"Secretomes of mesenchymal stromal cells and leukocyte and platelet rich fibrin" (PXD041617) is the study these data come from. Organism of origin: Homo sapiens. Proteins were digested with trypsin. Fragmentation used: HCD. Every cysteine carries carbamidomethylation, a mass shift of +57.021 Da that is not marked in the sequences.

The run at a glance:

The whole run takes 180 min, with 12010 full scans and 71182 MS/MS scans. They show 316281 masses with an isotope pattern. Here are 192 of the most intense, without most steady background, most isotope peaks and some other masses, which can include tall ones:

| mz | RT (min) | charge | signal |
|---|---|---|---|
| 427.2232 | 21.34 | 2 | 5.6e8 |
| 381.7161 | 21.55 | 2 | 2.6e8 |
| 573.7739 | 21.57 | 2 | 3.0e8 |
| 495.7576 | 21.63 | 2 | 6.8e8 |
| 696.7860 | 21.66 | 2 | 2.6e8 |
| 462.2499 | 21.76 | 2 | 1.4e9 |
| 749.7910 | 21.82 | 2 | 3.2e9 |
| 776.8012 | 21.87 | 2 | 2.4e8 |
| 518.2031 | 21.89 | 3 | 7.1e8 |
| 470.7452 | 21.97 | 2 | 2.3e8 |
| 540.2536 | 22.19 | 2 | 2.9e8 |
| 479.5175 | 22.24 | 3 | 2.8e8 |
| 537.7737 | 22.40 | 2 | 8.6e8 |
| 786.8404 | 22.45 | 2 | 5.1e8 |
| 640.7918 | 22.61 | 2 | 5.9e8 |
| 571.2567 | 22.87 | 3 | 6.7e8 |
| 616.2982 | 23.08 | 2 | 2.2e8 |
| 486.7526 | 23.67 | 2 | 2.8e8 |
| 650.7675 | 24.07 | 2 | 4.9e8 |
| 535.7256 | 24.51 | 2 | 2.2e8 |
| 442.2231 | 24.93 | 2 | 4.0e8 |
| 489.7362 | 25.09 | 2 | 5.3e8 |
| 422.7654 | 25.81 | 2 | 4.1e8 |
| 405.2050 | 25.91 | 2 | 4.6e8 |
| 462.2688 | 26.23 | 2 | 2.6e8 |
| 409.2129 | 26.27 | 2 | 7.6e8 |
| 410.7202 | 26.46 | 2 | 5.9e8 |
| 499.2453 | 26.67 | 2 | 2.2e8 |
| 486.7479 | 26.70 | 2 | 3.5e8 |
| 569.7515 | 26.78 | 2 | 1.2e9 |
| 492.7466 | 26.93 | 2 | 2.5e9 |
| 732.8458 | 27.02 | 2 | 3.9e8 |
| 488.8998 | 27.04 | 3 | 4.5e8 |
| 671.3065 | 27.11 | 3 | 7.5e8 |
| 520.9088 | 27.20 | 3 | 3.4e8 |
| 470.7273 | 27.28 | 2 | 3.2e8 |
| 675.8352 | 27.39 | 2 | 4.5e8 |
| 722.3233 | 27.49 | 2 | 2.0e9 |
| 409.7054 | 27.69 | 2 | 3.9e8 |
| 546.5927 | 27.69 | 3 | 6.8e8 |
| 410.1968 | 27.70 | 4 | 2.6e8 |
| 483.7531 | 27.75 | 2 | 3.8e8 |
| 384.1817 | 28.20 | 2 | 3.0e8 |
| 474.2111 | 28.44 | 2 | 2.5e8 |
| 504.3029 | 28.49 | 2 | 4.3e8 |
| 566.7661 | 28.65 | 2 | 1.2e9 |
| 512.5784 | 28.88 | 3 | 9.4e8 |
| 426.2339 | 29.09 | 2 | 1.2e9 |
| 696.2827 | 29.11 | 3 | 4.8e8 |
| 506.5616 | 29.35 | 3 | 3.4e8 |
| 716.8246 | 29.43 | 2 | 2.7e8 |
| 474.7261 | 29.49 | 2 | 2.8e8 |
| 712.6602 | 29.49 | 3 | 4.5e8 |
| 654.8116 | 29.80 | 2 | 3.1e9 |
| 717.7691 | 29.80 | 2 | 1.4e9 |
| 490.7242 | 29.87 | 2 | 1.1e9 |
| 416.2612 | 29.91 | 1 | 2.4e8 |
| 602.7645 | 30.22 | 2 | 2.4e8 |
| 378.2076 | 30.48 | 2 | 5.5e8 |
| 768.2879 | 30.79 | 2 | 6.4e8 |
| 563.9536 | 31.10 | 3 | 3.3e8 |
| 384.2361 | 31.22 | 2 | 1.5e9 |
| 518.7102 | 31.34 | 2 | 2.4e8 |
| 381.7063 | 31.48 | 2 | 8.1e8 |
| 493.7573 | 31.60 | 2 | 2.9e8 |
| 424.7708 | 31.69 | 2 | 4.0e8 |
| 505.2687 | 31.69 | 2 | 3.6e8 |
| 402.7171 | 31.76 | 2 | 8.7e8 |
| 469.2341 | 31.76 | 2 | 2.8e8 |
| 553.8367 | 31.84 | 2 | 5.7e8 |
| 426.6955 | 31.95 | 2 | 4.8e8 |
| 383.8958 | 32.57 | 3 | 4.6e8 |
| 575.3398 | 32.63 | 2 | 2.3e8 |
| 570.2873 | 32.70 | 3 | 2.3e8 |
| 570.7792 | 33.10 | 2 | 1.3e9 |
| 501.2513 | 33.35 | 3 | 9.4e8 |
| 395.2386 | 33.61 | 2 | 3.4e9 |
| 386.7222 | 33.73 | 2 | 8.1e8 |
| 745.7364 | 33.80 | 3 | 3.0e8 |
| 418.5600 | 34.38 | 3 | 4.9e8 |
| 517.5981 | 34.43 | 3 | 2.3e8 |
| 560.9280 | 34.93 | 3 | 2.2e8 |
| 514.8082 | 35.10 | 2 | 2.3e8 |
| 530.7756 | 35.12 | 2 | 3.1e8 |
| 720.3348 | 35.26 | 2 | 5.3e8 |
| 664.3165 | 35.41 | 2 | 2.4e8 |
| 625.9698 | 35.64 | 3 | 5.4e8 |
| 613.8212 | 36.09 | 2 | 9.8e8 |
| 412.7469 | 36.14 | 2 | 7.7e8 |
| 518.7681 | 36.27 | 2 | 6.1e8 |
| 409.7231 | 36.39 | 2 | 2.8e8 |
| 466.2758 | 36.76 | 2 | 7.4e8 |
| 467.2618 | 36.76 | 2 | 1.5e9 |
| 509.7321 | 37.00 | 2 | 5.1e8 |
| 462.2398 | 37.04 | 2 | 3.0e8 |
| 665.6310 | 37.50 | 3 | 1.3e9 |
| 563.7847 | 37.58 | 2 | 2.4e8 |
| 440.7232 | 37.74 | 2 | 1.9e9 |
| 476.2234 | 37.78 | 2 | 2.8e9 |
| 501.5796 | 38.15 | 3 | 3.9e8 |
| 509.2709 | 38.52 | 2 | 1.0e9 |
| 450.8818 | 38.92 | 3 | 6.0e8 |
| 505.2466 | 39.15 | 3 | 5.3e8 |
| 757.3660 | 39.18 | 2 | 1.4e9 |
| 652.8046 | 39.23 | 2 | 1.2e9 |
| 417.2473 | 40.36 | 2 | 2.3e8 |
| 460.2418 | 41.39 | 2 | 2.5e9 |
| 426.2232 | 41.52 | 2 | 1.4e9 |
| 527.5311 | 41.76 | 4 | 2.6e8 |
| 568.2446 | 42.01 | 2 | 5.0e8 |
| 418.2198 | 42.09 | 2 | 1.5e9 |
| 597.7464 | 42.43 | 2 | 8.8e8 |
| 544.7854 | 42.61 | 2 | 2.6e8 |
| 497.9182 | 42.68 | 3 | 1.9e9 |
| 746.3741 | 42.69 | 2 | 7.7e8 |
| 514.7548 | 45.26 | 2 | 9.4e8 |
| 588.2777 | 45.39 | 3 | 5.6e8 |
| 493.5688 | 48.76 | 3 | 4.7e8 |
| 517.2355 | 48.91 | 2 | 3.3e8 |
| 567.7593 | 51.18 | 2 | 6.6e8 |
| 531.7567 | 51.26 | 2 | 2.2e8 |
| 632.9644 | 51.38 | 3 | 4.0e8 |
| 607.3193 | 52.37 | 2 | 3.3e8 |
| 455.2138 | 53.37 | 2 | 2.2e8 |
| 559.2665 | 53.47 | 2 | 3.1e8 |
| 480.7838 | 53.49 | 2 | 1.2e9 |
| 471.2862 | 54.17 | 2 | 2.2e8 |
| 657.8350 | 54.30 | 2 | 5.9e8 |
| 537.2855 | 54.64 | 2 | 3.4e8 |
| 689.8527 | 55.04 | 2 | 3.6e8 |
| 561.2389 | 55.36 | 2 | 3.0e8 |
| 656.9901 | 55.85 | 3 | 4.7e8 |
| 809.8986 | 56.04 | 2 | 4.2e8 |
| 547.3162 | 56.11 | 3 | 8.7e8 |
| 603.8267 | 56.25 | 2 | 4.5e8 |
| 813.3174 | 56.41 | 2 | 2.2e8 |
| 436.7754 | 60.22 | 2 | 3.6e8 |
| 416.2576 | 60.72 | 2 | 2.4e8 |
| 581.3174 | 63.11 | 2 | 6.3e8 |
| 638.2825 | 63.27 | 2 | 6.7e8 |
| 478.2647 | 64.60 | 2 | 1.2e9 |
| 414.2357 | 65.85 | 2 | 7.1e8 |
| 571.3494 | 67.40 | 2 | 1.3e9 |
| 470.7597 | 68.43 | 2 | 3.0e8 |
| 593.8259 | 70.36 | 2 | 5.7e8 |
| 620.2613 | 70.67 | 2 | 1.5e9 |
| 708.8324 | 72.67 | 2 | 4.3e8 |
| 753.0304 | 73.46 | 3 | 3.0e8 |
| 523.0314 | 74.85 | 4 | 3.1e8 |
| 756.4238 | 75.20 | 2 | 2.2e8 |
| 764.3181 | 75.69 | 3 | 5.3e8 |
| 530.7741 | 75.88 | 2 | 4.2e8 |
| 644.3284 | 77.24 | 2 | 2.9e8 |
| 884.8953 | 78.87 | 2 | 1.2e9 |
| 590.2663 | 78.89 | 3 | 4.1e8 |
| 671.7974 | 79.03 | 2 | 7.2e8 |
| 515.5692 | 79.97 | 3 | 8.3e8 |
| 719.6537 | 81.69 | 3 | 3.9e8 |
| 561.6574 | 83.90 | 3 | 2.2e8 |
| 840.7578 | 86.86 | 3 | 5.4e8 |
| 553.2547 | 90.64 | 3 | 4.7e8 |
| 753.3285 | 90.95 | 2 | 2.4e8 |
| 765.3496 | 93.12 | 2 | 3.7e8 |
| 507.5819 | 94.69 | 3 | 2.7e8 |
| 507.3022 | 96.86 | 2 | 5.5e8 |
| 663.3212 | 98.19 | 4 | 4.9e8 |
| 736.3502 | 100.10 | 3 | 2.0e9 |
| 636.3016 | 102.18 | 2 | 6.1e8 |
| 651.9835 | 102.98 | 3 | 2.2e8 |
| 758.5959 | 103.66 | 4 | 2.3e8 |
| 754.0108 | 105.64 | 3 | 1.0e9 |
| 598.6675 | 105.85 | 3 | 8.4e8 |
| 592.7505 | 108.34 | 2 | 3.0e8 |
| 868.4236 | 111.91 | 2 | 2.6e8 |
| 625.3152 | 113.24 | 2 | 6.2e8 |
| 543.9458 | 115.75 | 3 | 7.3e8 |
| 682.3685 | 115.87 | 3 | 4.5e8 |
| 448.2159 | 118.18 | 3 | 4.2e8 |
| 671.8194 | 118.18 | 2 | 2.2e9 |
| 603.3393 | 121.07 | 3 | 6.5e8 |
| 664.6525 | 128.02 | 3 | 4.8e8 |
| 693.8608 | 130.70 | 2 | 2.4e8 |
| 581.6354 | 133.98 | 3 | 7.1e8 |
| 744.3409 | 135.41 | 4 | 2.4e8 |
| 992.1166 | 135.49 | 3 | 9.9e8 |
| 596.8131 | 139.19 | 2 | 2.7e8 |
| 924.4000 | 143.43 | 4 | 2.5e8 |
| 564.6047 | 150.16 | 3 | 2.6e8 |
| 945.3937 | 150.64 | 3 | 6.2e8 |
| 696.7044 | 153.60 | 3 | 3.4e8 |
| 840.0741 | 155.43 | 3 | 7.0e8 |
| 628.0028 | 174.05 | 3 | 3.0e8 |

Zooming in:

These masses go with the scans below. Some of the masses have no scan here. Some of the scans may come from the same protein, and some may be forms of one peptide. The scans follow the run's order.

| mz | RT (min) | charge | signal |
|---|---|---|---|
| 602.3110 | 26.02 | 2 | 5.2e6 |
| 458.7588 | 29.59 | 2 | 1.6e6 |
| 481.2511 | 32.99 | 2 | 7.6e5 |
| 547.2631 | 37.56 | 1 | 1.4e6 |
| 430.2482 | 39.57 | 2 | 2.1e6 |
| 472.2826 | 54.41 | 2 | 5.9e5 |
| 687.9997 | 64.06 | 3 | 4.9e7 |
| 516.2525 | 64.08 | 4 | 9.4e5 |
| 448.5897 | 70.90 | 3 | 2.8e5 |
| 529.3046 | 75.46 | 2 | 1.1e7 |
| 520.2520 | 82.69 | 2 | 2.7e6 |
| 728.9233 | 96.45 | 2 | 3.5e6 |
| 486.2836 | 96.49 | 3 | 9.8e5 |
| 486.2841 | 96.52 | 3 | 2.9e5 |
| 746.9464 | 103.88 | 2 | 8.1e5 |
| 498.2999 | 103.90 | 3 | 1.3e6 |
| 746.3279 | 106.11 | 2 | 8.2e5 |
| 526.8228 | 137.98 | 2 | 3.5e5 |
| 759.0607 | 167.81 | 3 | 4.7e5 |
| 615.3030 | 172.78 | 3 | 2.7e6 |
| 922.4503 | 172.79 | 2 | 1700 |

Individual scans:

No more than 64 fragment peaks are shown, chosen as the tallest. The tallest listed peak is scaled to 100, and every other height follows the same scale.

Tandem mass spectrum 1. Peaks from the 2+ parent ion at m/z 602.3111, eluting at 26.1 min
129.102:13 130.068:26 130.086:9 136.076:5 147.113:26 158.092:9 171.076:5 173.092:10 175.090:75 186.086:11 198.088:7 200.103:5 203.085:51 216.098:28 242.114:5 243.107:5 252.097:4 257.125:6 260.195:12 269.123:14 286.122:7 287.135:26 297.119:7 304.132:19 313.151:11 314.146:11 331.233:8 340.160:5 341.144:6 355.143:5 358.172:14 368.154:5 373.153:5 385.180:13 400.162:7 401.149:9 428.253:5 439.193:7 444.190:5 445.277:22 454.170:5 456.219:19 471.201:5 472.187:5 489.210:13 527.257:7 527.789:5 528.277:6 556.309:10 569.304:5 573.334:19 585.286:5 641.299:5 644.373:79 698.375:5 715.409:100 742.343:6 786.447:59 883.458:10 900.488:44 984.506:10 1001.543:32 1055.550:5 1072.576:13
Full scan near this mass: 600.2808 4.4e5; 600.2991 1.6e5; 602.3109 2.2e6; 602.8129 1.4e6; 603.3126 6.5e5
Sequence: MATNAAAQNAIK, confident
Protein: Talin-1 (TLN1, Q9Y490)
Interpreted peaks: y7 at 715.409; y6 at 644.373; a2 at 175.090; y8 at 786.447; b2 at 203.085; y9 at 900.488; y10 at 1001.543; internal TN at 216.098; internal ATN at 287.135; y1 at 147.113; y4 at 445.277; y5 at 573.334; b3 at 304.132; internal ATN-H2O at 269.123; internal ATNA at 358.172; internal AAQN at 385.180; y1-H2O at 129.102; y11 at 1072.576; b5 at 489.210; y2 at 260.195; internal NA at 186.086; internal AQN at 314.146; y10-NH3 at 984.506; y9-NH3 at 883.458; internal AT at 173.092; y5-NH3 at 556.309; y1-NH3 at 130.086; internal NA-CO at 158.092; b4-NH3 at 401.149; y3 at 331.233; b4-H2O at 400.162; internal TN-H2O at 198.088; b3-H2O at 286.122; internal NAA at 257.125; y11-NH3++ at 528.277; y7-NH3 at 698.375; b5-NH3 at 472.187; b5-H2O at 471.201; internal AQ at 200.103; internal QN at 243.107; y11-NH3 at 1055.550; y4-NH3 at 428.253; y11-H2O++ at 527.789

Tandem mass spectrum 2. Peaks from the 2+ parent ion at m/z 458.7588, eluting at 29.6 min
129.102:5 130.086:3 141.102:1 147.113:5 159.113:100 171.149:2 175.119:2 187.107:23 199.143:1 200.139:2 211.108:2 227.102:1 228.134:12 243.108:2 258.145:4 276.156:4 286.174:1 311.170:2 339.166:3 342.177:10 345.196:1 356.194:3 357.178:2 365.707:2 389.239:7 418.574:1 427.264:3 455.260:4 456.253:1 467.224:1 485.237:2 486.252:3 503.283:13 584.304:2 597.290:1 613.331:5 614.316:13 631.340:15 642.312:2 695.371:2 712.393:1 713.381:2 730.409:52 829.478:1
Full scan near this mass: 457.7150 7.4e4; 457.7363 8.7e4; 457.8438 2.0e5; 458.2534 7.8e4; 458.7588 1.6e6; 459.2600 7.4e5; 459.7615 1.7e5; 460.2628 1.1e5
Sequence: SVVQNLEK, confident
Protein: Talin-1 (TLN1, Q9Y490)
Interpreted peaks: a2 at 159.113; y6 at 730.409; b2 at 187.107; y5 at 631.340; y4 at 503.283; y5-NH3 at 614.316; internal VQ at 228.134; internal VQN at 342.177; y3 at 389.239; y5-H2O at 613.331; y1 at 147.113; y1-H2O at 129.102; internal VQNL at 455.260; y2 at 276.156; y2-H2O at 258.145; y4-NH3 at 486.252; y1-NH3 at 130.086; internal NLE-H2O at 339.166; internal QNL at 356.194; internal VV-CO at 171.149; internal QN at 243.108; internal VQ-CO at 200.139; internal NLE at 357.178; y6++ at 365.707; y6-NH3 at 713.381; internal QNLE at 485.237; b3 at 286.174; y7 at 829.478; internal VV at 199.143; y6-H2O at 712.393

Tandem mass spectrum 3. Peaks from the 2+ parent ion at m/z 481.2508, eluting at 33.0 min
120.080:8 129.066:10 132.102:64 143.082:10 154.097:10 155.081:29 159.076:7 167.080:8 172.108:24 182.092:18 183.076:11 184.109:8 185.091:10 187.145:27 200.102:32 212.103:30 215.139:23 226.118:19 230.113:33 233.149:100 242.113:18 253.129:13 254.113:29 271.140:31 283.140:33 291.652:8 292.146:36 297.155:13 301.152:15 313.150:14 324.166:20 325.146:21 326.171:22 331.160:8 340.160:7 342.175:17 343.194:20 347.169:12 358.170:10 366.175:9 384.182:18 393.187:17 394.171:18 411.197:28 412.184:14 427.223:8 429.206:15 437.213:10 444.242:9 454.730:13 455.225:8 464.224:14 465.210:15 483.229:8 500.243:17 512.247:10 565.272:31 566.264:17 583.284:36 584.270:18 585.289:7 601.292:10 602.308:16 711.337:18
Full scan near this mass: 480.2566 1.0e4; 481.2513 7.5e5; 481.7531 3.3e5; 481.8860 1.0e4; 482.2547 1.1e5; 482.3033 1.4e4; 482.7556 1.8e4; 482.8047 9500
Sequence: QAAASATQTI, confident
Protein: Talin-1 (TLN1, Q9Y490)
Interpreted peaks: y2 at 233.149; y1 at 132.102; b7-H2O at 583.284; internal TQ at 230.113; internal ATQ-H2O at 283.140; b2 at 200.102; b3 at 271.140; internal TQ-H2O at 212.103; b3-NH3 at 254.113; b5-H2O at 411.197; a2 at 172.108; y2-H2O at 215.139; b4-NH3 at 325.146; y3-H2O at 343.194; b4-H2O at 324.166; b8-H2O at 711.337; b2-H2O at 182.092; b7-NH3 at 584.270; b6 at 500.243; b4 at 342.175; y6-H2O at 602.308; internal ATQ at 301.152; b5 at 429.206; b5-NH3 at 412.184; internal TQT-H2O at 313.150; b3-H2O at 253.129; b2-NH3 at 183.076; b7 at 601.292; internal AA at 143.082; y4-H2O at 444.242; internal TQT at 331.160; internal AS at 159.076

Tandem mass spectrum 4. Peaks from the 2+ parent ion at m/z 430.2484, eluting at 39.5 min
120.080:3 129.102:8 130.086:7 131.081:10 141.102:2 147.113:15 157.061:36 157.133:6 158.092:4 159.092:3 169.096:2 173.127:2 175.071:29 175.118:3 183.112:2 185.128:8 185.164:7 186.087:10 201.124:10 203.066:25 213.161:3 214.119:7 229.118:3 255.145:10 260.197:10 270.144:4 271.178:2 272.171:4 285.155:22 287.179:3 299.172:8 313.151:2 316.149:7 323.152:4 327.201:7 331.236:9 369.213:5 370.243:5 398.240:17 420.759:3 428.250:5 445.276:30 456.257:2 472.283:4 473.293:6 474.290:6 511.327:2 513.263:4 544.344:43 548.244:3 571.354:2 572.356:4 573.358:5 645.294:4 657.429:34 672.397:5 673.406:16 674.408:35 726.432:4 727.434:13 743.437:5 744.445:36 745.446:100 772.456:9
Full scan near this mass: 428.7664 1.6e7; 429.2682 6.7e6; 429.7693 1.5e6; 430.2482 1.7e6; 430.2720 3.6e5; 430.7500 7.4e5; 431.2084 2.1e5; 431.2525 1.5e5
Sequence: SDLVNAIK, confident
Protein: Talin-1 (TLN1, Q9Y490)
Interpreted peaks: y5 at 544.344; y6 at 657.429; y4 at 445.276; a2 at 175.071; b2 at 203.066; internal VNA at 285.155; internal LVNA at 398.240; y1 at 147.113; y2 at 260.197; y3 at 331.236; y7 at 772.456; internal NAI at 299.172; y1-H2O at 129.102; internal LVN at 327.201; b3 at 316.149; y1-NH3 at 130.086; y4-NH3 at 428.250

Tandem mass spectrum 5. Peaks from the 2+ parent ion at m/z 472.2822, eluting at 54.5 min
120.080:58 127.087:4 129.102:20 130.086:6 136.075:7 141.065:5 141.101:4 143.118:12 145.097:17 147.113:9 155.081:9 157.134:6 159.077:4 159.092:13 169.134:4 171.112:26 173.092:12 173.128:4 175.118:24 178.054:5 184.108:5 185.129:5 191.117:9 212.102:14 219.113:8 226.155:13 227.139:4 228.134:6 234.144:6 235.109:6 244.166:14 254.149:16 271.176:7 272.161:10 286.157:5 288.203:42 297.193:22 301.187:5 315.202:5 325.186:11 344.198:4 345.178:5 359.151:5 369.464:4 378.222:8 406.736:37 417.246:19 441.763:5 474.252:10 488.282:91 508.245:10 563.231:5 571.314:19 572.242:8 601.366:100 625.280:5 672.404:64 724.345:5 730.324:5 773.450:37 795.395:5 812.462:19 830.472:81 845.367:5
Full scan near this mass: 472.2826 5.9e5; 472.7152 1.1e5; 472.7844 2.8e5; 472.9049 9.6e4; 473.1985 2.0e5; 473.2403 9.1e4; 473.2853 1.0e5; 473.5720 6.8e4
Sequence: LGTALAELR, confident
Protein: Talin-1 (TLN1, Q9Y490)
Interpreted peaks: y5 at 601.366; y4 at 488.282; y8 at 830.472; y6 at 672.404; y2 at 288.203; y8-H2O++ at 406.736; y7 at 773.450; b2 at 171.112; y1 at 175.118; y3 at 417.246; y8-H2O at 812.462; internal TA-CO at 145.097; b3-H2O at 254.149; a3 at 244.166; a2 at 143.118; internal TA at 173.092; b4-H2O at 325.186; b3 at 272.161; internal TA-H2O at 155.081; y7-H2O++ at 378.222; y2-NH3 at 271.176; internal AL-CO at 157.134; internal GT-H2O at 141.065; y5++ at 301.187; internal AL at 185.129; internal GT at 159.077

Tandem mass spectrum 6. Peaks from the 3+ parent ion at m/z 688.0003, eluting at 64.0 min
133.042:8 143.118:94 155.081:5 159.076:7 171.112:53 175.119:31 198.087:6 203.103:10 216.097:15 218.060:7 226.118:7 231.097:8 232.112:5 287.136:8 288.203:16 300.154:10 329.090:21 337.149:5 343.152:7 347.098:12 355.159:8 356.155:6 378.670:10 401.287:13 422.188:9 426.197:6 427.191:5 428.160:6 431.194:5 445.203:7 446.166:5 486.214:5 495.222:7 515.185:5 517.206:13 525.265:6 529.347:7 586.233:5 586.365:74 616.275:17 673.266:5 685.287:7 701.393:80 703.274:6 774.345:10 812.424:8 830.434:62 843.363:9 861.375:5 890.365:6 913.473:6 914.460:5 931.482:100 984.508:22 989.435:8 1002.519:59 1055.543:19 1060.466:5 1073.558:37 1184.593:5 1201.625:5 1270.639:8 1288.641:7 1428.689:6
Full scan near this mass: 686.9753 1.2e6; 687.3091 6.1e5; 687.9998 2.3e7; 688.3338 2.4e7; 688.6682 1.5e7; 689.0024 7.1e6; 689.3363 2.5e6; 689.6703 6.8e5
Sequence: AVEGCVSASQAATEDGQLLR, confident
Protein: Talin-1 (TLN1, Q9Y490)
Interpreted peaks: y8 at 931.482; a2 at 143.118; y6 at 701.393; y5 at 586.365; y7 at 830.434; y9 at 1002.519; b2 at 171.112; y10 at 1073.558; y1 at 175.119; y9-H2O at 984.508; y10-H2O at 1055.543; b6 at 616.275; y2 at 288.203; internal SQ at 216.097; b5 at 517.206; y3 at 401.287; b3 at 300.154; b8 at 774.345; internal TE-CO at 203.103; b9-H2O at 843.363; internal ASQ at 287.136; internal TE at 231.097; y12-H2O at 1270.639; y7-H2O at 812.424; b10 at 989.435; immonium C(cam) at 133.042; y12 at 1288.641; internal GC at 218.060; y4 at 529.347; internal SA at 159.076; internal SQ-H2O at 198.087; y8-H2O at 913.473; y11-NH3 at 1184.593; b9 at 861.375; y8-NH3 at 914.460; b11 at 1060.466; y11 at 1201.625

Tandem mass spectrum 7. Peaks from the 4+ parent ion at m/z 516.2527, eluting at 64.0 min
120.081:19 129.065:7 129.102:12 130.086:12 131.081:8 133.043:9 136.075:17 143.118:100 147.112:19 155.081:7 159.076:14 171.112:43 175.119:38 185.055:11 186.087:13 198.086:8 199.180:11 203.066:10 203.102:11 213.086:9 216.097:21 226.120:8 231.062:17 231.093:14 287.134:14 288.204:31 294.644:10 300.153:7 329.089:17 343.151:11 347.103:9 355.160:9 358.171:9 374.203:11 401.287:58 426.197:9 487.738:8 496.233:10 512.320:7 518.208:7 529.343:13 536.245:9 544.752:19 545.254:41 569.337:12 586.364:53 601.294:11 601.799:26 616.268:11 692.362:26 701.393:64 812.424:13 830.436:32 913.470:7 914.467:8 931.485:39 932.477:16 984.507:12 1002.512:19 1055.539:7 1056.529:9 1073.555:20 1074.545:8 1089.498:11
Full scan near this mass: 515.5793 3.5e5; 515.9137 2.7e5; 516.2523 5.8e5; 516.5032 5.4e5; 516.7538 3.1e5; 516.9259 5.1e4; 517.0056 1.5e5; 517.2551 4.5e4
Same neutral mass as scan 6, at another charge and at about the same time. Shared peaks include that scan's y3, y4, y5, y6, y7, y8, y9 and y10.
Sequence: AVEGCVSASQAATEDGQLLR, confident
Protein: Talin-1 (TLN1, Q9Y490)
Interpreted peaks: a2 at 143.118; y6 at 701.393; y3 at 401.287; y5 at 586.364; b2 at 171.112; y8 at 931.485; y1 at 175.119; y7 at 830.436; y2 at 288.204; internal SQ at 216.097; y10 at 1073.555; y9 at 1002.512; internal EGC-H2O at 329.089; internal ASQ at 287.134; internal SA at 159.076; internal GQ at 186.087; y7-H2O at 812.424; y4 at 529.343; y5-NH3 at 569.337; y9-H2O at 984.507; b6 at 616.268; internal EGC at 347.103; internal ASQA at 358.171; immonium C(cam) at 133.043; y10-NH3 at 1056.529; y8-NH3 at 914.467; internal SA-CO at 131.081; internal SQ-H2O at 198.086; y8-H2O at 913.470; y10-H2O at 1055.539; b3 at 300.153; y4-NH3 at 512.320

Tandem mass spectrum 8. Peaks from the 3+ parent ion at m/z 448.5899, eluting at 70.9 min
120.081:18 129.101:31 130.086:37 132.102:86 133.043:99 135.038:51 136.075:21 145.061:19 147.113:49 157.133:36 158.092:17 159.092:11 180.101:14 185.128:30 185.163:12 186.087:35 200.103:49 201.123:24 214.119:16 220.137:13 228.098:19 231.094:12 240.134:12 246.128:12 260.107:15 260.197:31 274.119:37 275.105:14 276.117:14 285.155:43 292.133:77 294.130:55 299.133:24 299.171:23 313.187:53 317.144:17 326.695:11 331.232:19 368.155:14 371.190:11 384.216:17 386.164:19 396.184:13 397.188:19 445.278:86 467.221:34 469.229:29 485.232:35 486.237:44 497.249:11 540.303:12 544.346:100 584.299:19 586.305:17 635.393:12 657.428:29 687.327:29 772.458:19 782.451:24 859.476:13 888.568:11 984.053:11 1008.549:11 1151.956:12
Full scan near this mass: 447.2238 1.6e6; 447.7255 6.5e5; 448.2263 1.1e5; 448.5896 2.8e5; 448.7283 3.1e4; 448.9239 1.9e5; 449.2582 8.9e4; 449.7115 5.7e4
Against scan 4, the neutral mass is about 484.27 Da heavier. Recurring here: that scan's y1, y2, y3, y4, y5, y6 and y7. Moved by the same mass: that scan's b2 to 687.327 (b7 here).
Sequence: LAQATSDLVNAIK, confident
Protein: Talin-1 (TLN1, Q9Y490)
Interpreted peaks: y5 at 544.346; y4 at 445.278; b3 at 313.187; y1 at 147.113; internal VNA at 285.155; y1-NH3 at 130.086; a2 at 157.133; y2 at 260.197; y1-H2O at 129.101; b2 at 185.128; y6 at 657.428; b7 at 687.327; internal NAI at 299.171; y3 at 331.232; y7 at 772.458; y8 at 859.476

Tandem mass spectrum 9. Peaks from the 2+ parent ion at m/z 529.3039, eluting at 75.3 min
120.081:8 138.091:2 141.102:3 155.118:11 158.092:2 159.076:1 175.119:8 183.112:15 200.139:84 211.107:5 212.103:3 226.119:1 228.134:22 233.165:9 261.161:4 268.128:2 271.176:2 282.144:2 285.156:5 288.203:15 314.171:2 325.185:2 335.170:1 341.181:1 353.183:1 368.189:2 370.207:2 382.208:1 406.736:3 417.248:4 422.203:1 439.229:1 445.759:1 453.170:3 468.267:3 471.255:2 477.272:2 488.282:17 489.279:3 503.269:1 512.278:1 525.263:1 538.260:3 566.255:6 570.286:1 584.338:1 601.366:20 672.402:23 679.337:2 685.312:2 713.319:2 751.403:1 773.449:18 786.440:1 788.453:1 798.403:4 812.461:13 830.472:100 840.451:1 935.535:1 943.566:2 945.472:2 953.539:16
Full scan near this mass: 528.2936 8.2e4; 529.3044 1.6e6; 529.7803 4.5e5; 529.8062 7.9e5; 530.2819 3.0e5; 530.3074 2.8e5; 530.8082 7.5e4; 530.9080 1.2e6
Relative to scan 5, the neutral mass is about 114.04 Da heavier. Shared peaks include scan 5's y1, y2, y3, y4, y5, y6, y7 and y8. Moved by the same mass: scan 5's b2 to 285.156 (b3 here).
Sequence: NLGTALAELR, confident
Protein: Talin-1 (TLN1, Q9Y490)
Interpreted peaks: y8 at 830.472; a2 at 200.139; y6 at 672.402; b2 at 228.134; y5 at 601.366; y7 at 773.449; y4 at 488.282; y2 at 288.203; y8-H2O at 812.461; y1 at 175.119; b2-NH3 at 211.107; b3 at 285.156; y3 at 417.248; y8-H2O++ at 406.736; y2-NH3 at 271.176; y1-NH3 at 158.092; b3-NH3 at 268.128; b4-H2O at 368.189; y4-NH3 at 471.255; internal LAE at 314.171; b5-H2O at 439.229; internal GT at 159.076; y5-NH3 at 584.338

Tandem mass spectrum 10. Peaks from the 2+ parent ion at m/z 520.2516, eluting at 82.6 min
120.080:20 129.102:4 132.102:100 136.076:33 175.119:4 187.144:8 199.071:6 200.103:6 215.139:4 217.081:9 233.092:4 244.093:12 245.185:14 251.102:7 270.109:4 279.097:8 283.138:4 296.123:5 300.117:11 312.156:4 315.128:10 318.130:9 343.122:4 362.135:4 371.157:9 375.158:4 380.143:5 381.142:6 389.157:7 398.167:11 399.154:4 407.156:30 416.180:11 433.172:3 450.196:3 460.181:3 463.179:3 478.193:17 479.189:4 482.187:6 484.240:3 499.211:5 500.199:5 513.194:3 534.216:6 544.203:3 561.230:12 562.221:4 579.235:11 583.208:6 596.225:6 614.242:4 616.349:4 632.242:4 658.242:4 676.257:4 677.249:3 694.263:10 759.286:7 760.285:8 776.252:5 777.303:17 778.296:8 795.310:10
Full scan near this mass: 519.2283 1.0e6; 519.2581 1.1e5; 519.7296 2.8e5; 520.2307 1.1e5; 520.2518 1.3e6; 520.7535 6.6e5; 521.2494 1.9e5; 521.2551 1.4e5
Sequence: YDQATDTIL, confident
Protein: Talin-1 (TLN1, Q9Y490)
Interpreted peaks: y1 at 132.102; immonium Y at 136.076; b3 at 407.156; b4 at 478.193; b7-H2O at 777.303; y2 at 245.185; internal DQ at 244.093; b5-H2O at 561.230; internal DQAT at 416.180; b5 at 579.235; internal TDT-H2O at 300.117; b6 at 694.263; internal DQA at 315.128; b7 at 795.310; internal TDT at 318.130; internal TD at 217.081; b7-NH3 at 778.296; b2 at 279.097; internal TI-CO at 187.144; a2 at 251.102; internal QA at 200.103; internal TD-H2O at 199.071; b5-NH3 at 562.221; internal TI at 215.139; b6-H2O at 676.257; b6-NH3 at 677.249; b4-H2O at 460.181; a4 at 450.196

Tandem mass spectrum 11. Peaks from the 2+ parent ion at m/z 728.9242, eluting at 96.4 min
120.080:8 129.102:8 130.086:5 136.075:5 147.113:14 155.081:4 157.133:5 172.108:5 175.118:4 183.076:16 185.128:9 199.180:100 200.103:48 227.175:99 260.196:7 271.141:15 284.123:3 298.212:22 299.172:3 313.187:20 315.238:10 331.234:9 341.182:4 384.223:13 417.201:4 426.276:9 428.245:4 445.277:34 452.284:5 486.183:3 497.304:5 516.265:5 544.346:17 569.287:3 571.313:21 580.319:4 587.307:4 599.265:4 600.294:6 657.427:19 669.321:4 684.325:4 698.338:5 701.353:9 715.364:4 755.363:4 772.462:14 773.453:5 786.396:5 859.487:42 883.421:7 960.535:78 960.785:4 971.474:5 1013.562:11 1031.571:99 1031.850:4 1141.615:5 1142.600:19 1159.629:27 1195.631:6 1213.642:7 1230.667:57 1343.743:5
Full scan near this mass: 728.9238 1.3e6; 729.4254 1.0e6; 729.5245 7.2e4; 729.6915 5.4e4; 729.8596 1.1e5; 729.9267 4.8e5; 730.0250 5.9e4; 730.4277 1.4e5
Against scan 8, the neutral mass is about 113.09 Da heavier. Shared peaks include scan 8's y1, y2, y3, y4, y5, y6, y7 and y8. Moved by the same mass: that scan's b2 to 298.212 (b3 here).
Sequence: ILAQATSDLVNAIK, confident
Protein: Talin-1 (TLN1, Q9Y490)
Interpreted peaks: a2 at 199.180; b2 at 227.175; y10 at 1031.571; y9 at 960.535; y12 at 1230.667; internal AQ at 200.103; y8 at 859.487; y4 at 445.277; y11 at 1159.629; b3 at 298.212; y11-H2O++ at 571.313; internal LAQ at 313.187; y6 at 657.427; y11-NH3 at 1142.600; y5 at 544.346; internal AQA at 271.141; y1 at 147.113; y7 at 772.462; internal LAQA at 384.223; y10-H2O at 1013.562; y3 at 331.234; internal LA at 185.128; y1-H2O at 129.102; y12-NH3 at 1213.642; y2 at 260.196; y1-NH3 at 130.086; b5 at 497.304; internal LA-CO at 157.133; y13 at 1343.743; internal AQ-CO at 172.108; y11-H2O at 1141.615; y4-NH3 at 428.245; y11++ at 580.319; internal NAI at 299.172

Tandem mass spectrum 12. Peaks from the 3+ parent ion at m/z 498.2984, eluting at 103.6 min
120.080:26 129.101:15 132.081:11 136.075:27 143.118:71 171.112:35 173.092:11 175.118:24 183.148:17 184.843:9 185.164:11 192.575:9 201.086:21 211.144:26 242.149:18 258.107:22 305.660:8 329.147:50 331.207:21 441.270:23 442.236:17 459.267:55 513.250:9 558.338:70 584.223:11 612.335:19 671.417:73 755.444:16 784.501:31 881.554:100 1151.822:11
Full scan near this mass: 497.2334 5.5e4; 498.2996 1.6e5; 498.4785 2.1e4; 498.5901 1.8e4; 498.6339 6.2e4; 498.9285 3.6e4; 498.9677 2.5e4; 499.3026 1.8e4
Sequence: AVAEQIPLLVQGVR, confident
Protein: Talin-1 (TLN1, Q9Y490)
Interpreted peaks: y8 at 881.554; y6 at 671.417; a2 at 143.118; y5 at 558.338; y4 at 459.267; internal AEQ at 329.147; b2 at 171.112; y7 at 784.501; internal IP at 211.144; y1 at 175.118; internal EQ at 258.107; internal AE at 201.086; y3 at 331.207; b6 at 612.335; b3 at 242.149; y4-NH3 at 442.236; internal IP-CO at 183.148; internal AE-CO at 173.092

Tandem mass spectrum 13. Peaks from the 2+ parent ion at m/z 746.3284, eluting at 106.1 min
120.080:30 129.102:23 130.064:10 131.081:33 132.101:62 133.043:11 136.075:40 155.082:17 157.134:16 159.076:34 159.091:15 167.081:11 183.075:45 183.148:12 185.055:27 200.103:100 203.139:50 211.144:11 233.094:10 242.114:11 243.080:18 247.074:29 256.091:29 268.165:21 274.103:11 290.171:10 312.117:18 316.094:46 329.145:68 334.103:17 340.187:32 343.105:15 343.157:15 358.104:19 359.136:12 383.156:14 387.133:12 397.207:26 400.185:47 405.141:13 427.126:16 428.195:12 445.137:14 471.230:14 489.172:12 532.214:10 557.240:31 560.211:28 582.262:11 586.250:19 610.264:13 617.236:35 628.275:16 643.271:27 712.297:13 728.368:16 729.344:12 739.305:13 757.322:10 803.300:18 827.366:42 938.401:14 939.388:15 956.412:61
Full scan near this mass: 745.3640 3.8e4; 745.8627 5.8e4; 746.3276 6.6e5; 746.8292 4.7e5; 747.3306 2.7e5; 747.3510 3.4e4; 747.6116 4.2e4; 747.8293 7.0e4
Sequence: AQEACGPLEMDSAL, confident
Protein: Talin-1 (TLN1, Q9Y490)
Interpreted peaks: b2 at 200.103; b3 at 329.145; y1 at 132.101; b9 at 956.412; y2 at 203.139; b4 at 400.185; internal MDS-H2O at 316.094; b2-NH3 at 183.075; b8 at 827.366; b6 at 617.236; internal SA at 159.076; internal SA-CO at 131.081; internal PLE at 340.187; internal DSA-H2O at 256.091; internal MD at 247.074; b5 at 560.211; internal GPLE at 397.207; internal GPL at 268.165; internal PLEMD at 586.250; b3-NH3 at 312.117; internal MDS at 334.103; internal GP at 155.082; b9-NH3 at 939.388; b4-NH3 at 383.156; internal PLEM at 471.230; b9-H2O at 938.401; internal MDSA at 405.141; internal PL-CO at 183.148; internal CGPL at 428.195; immonium C(cam) at 133.043; internal DSA at 274.103; internal PL at 211.144; y3 at 290.171; a5 at 532.214

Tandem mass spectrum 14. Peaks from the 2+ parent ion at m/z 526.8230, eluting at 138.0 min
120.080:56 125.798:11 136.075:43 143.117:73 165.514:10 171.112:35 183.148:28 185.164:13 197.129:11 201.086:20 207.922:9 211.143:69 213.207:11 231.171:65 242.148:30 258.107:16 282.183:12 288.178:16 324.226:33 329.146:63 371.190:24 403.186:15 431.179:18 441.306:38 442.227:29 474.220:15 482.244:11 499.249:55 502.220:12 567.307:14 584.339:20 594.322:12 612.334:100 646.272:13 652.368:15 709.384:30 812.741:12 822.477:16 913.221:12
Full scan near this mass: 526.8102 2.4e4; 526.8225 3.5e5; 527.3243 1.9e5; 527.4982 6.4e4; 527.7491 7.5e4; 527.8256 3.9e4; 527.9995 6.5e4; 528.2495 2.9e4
Compared with scan 12, this peptide measures about 440.24 Da lighter. The peaks in common include that scan's b2, b3 and b6. Moved by the same mass: that scan's y6 to 231.171 (y2 here), y8 to 441.306 (y4 here).
Sequence: AVAEQIPLLV, confident
Protein: Talin-1 (TLN1, Q9Y490)
Interpreted peaks: b6 at 612.334; a2 at 143.117; internal IP at 211.143; y2 at 231.171; internal AEQ at 329.146; b5 at 499.249; y4 at 441.306; b2 at 171.112; internal IPL at 324.226; b7 at 709.384; b3 at 242.148; internal AEQI at 442.227; internal IP-CO at 183.148; b4 at 371.190; a6 at 584.339; internal AE at 201.086; b8 at 822.477; internal EQ at 258.107; b6-H2O at 594.322

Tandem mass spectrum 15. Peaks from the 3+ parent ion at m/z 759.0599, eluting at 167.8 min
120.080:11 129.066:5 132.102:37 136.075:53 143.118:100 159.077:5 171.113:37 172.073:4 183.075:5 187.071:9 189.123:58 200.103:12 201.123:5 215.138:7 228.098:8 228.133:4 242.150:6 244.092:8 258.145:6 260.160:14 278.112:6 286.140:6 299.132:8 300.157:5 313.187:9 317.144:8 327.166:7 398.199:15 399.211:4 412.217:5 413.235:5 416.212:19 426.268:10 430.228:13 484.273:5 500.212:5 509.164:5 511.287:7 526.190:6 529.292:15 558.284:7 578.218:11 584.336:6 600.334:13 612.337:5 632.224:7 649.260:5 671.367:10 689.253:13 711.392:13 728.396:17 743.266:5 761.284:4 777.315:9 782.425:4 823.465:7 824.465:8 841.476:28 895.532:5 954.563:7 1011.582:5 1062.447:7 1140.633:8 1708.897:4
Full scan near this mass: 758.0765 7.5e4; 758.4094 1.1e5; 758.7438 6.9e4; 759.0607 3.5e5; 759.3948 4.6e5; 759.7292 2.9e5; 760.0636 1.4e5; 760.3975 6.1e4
Sequence: AVSSAIAQLLGEVAQGNENYAGI, confident
Protein: Talin-1 (TLN1, Q9Y490)
Interpreted peaks: a2 at 143.118; y2 at 189.123; immonium Y at 136.075; y1 at 132.102; b2 at 171.113; b9 at 841.476; b5 at 416.212; b8 at 728.396; b5-H2O at 398.199; b6 at 529.292; y3 at 260.160; b7 at 600.334; internal AQ at 200.103; internal IAQL at 426.268; internal GE at 187.071; internal IAQ at 313.187; internal NE at 244.092; b12 at 1140.633; b6-H2O at 511.287; b9-H2O at 823.465; b10 at 954.563; b4-H2O at 327.166; b3 at 258.145; internal GEV at 286.140; y3-H2O at 242.150; internal NY at 278.112; b11 at 1011.582; internal LGE at 300.157; internal AG at 129.066; internal SA at 159.077; internal GN at 172.073

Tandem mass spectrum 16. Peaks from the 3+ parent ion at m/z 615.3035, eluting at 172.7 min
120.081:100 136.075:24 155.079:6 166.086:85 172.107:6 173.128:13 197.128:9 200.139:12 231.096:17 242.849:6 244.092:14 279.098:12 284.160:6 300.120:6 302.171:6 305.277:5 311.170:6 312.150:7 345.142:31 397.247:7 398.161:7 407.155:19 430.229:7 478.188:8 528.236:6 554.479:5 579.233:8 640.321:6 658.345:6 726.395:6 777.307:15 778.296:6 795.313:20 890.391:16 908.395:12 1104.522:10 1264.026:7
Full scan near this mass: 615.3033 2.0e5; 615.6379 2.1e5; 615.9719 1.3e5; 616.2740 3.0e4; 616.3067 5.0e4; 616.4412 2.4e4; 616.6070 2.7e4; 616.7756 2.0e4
Against scan 10, this peptide measures about 804.40 Da heavier. Recurring here: scan 10's b2, b3, b4, b5 and b7.
Sequence: YDQATDTILTVTENIF, probable
Protein: Talin-1 (TLN1, Q9Y490)
Interpreted peaks: immonium F at 120.081; y1 at 166.086; internal TEN at 345.142; immonium Y at 136.075; b7 at 795.313; b3 at 407.155; internal TE at 231.096; b8-H2O at 890.391; b7-H2O at 777.307; internal DQ at 244.092; b8 at 908.395; b2 at 279.098; b10-H2O at 1104.522; b5 at 579.233; b4 at 478.188; b7-NH3 at 778.296; internal TVT at 302.171; internal TVT-H2O at 284.160

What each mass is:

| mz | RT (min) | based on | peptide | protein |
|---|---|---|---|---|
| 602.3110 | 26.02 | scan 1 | MATNAAAQNAIK | TLN1 |
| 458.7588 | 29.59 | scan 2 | SVVQNLEK | TLN1 |
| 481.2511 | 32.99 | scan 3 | QAAASATQTI | TLN1 |
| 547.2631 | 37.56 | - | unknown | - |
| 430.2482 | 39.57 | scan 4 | SDLVNAIK | TLN1 |
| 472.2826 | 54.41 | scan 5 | LGTALAELR | TLN1 |
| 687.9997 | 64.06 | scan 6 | AVEGCVSASQAATEDGQLLR | TLN1 |
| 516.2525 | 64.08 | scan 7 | AVEGCVSASQAATEDGQLLR | TLN1 |
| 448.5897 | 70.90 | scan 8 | LAQATSDLVNAIK | TLN1 |
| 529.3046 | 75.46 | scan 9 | NLGTALAELR | TLN1 |
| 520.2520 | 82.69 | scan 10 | YDQATDTIL | TLN1 |
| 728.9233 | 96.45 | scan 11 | ILAQATSDLVNAIK | TLN1 |
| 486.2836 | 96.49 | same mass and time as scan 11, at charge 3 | ILAQATSDLVNAIK | TLN1 |
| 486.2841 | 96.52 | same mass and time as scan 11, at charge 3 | ILAQATSDLVNAIK | TLN1 |
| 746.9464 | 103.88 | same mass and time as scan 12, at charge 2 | AVAEQIPLLVQGVR | TLN1 |
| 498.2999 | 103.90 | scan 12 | AVAEQIPLLVQGVR | TLN1 |
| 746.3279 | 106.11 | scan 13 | AQEACGPLEMDSAL | TLN1 |
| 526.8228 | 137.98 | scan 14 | AVAEQIPLLV | TLN1 |
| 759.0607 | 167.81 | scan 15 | AVSSAIAQLLGEVAQGNENYAGI | TLN1 |
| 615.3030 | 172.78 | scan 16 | YDQATDTILTVTENIF | TLN1 |
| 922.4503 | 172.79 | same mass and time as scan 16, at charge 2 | YDQATDTILTVTENIF | TLN1 |

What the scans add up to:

- Scans 1, 2, 3, 4, 5, 6, 7, 8, 9, 10, 11, 12, 13, 14, 15 and 16: 15 peptides of Talin-1 (TLN1, Q9Y490). These scans cover residues 746-765, 798-813, 828-841, 899-910, 923-932, 958-971, 1026-1035, 1041-1062 and 1097-1119 of its 2541 residues.